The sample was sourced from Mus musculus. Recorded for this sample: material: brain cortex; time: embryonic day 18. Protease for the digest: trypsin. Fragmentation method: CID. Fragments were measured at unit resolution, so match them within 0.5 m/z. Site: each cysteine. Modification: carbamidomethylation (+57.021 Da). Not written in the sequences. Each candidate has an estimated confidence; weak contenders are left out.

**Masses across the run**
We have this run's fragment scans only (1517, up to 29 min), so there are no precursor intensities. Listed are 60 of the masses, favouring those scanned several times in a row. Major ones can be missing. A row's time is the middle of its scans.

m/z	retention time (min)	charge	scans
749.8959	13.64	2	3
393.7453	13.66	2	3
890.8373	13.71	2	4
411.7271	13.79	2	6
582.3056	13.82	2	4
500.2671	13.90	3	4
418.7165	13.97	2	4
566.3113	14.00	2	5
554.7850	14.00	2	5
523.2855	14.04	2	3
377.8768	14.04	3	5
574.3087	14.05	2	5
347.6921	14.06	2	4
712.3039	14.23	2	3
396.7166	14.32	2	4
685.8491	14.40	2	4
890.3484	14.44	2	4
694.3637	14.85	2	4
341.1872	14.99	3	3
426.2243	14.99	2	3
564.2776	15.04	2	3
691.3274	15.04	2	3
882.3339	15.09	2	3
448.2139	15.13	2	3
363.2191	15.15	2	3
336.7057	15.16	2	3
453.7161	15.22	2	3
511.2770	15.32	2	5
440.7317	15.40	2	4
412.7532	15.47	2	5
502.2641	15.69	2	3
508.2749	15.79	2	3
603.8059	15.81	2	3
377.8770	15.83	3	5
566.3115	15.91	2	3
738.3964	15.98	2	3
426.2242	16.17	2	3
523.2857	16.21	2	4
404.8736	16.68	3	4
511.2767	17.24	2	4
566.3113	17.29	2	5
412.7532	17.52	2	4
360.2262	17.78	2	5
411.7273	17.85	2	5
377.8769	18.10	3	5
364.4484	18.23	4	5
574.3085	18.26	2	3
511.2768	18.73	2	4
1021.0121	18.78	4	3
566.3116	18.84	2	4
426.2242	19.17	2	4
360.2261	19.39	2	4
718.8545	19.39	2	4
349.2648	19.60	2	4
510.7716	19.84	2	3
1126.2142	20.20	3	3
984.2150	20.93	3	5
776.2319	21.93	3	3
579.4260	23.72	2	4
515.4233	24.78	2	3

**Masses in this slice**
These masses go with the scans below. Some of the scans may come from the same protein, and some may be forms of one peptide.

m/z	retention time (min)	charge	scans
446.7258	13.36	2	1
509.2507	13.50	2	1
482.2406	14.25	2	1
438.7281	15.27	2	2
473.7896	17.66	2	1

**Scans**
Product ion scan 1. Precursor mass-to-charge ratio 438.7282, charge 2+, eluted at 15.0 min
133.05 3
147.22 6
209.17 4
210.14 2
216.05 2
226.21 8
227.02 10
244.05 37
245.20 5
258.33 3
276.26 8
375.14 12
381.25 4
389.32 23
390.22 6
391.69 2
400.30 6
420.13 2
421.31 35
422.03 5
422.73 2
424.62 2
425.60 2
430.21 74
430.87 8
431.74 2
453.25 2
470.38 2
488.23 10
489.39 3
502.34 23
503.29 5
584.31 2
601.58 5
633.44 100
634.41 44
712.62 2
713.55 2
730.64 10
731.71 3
Peak labels: 147.22 y1 +K, 276.26 y2 +E, 389.32 y3 +L, 502.34 y4 +I, 633.44 y5 +M, 381.25 y6²⁺ +Q, 244.05 b2 +DQ, 375.14 b3 +M, 488.23 b4 +I, 730.64 b6 +LE, 258.33 y2-H2O, 226.21 b2-H2O, 227.02 b2-NH3, 584.31 b5-NH3, 713.55 b6-NH3, 430.21 precursor-H2O²⁺, 390.22 y3 iso1, 489.39 b4 iso1, 503.29 y4 iso1, 634.41 y5 iso1, 731.71 b6 iso1
Best hit: DQMILEK
Conf.: confident, 99%
From: Protein FAM76A (Fam76a, Q922G2) (or a close relative)

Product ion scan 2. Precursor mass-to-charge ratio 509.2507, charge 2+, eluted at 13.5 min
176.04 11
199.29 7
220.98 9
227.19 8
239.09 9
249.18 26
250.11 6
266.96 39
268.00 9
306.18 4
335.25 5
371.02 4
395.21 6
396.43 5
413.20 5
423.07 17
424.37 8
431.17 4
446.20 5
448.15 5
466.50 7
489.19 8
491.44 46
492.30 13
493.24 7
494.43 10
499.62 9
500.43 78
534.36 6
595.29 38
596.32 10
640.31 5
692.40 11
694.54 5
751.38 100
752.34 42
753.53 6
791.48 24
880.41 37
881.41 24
Peak labels: 335.25 y2 +CR, 448.15 y3 +I, 595.29 y4 +F, 751.38 y6 +GV, 880.41 y7 +E, 266.96 b2 +HE, 423.07 b4 +GV, 431.17 y3-NH3, 249.18 b2-H2O, 306.18 b3-H2O, 239.09 a2, 395.21 a4, 500.43 precursor-H2O²⁺, 596.32 y4 iso1, 752.34 y6 iso1, 881.41 y7 iso1
Best hit: HEGVFICR
Conf.: confident, 98%
From: rRNA 2'-O-methyltransferase fibrillarin (Fbl, P35550)

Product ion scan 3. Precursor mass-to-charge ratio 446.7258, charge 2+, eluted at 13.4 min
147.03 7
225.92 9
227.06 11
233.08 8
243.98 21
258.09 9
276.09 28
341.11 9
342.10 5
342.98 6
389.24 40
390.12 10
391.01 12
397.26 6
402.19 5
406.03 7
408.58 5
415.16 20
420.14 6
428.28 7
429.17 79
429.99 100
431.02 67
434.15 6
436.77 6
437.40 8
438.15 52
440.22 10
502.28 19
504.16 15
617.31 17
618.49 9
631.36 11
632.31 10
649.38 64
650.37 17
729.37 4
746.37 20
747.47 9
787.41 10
Compared with scan 1, the neutral mass is about 16.00 Da heavier. The peaks in common include scan 1's b2, y1, y2, y3 and y4. Shifted by that mass: scan 1's b3 to 391.01, b4 to 504.16, b6 to 746.37, y5 to 649.38.
Peak labels: 147.03 y1 +K, 276.09 y2 +E, 389.24 y3 +L, 502.28 y4 +I, 649.38 y5 +M[Oxidation], 243.98 b2 +DQ, 391.01 b3 +M[Oxidation], 504.16 b4 +I, 617.31 b5 +L, 746.37 b6 +E, 258.09 y2-H2O, 631.36 y5-H2O, 225.92 b2-H2O, 227.06 b2-NH3, 729.37 b6-NH3, 438.15 precursor-H2O²⁺, 390.12 y3 iso1, 618.49 b5 iso1, 650.37 y5 iso1, 747.47 b6 iso1
Best hit: DQM[Oxidation]ILEK
Conf.: confident, 99%
From: Protein FAM76A (Fam76a, Q922G2) (or a close relative)

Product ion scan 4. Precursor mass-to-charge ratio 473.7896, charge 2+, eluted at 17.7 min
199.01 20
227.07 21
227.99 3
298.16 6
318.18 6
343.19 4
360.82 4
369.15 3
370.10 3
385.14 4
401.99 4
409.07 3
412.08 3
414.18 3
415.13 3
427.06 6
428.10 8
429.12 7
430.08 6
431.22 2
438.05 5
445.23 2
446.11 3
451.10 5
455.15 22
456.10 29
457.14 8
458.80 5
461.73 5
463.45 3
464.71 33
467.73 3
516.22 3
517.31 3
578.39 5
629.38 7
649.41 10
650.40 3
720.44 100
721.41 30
Peak labels: 318.18 y3 +GNK, 578.39 y5 +FI, 649.41 y6 +A, 720.44 y7 +A, 227.07 b2 +II, 298.16 b3 +A, 369.15 b4 +A, 516.22 b5 +F, 629.38 b6 +I, 464.71 precursor-H2O²⁺, 650.40 y6 iso1, 721.41 y7 iso1
Best hit: IIAAFIGNK
Conf.: confident, 99%
From: Protein FAM76A (Fam76a, Q922G2)

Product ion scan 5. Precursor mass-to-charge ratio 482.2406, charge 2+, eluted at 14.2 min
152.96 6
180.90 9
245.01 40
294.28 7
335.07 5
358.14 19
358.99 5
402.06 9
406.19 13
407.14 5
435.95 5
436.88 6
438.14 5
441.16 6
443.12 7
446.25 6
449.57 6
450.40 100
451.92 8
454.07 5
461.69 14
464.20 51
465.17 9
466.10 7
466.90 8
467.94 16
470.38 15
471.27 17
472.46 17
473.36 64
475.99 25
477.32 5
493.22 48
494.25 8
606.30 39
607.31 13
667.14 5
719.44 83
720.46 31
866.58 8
Peak labels: 335.07 y2 +CR, 406.19 y3 +A, 493.22 y4 +S, 606.30 y5 +L, 719.44 y6 +L, 245.01 b2 +PM[Oxidation], 358.14 b3 +L, 471.27 b4 +L, 473.36 precursor-H2O²⁺, 358.99 b3 iso1, 494.25 y4 iso1, 607.31 y5 iso1, 720.46 y6 iso1
Best hit: PM[Oxidation]LLSACR
Conf.: confident, 99%
From: Kinesin-like protein KIF21B (Kif21b, Q9QXL1)

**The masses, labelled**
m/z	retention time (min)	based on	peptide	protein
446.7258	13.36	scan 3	DQM[Oxidation]ILEK	Fam76a (or a close relative)
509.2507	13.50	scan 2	HEGVFICR	Fbl
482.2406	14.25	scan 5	PM[Oxidation]LLSACR	Kif21b
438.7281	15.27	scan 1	DQMILEK	Fam76a (or a close relative)
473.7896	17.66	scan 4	IIAAFIGNK	Fam76a

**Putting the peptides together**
- Scans 1, 3 and 4: 2 peptides of Protein FAM76A (Fam76a, Q922G2). These scans cover residues 76-84 and 236-242 of its 307 residues. 1 of the peptides could also come from a close relative.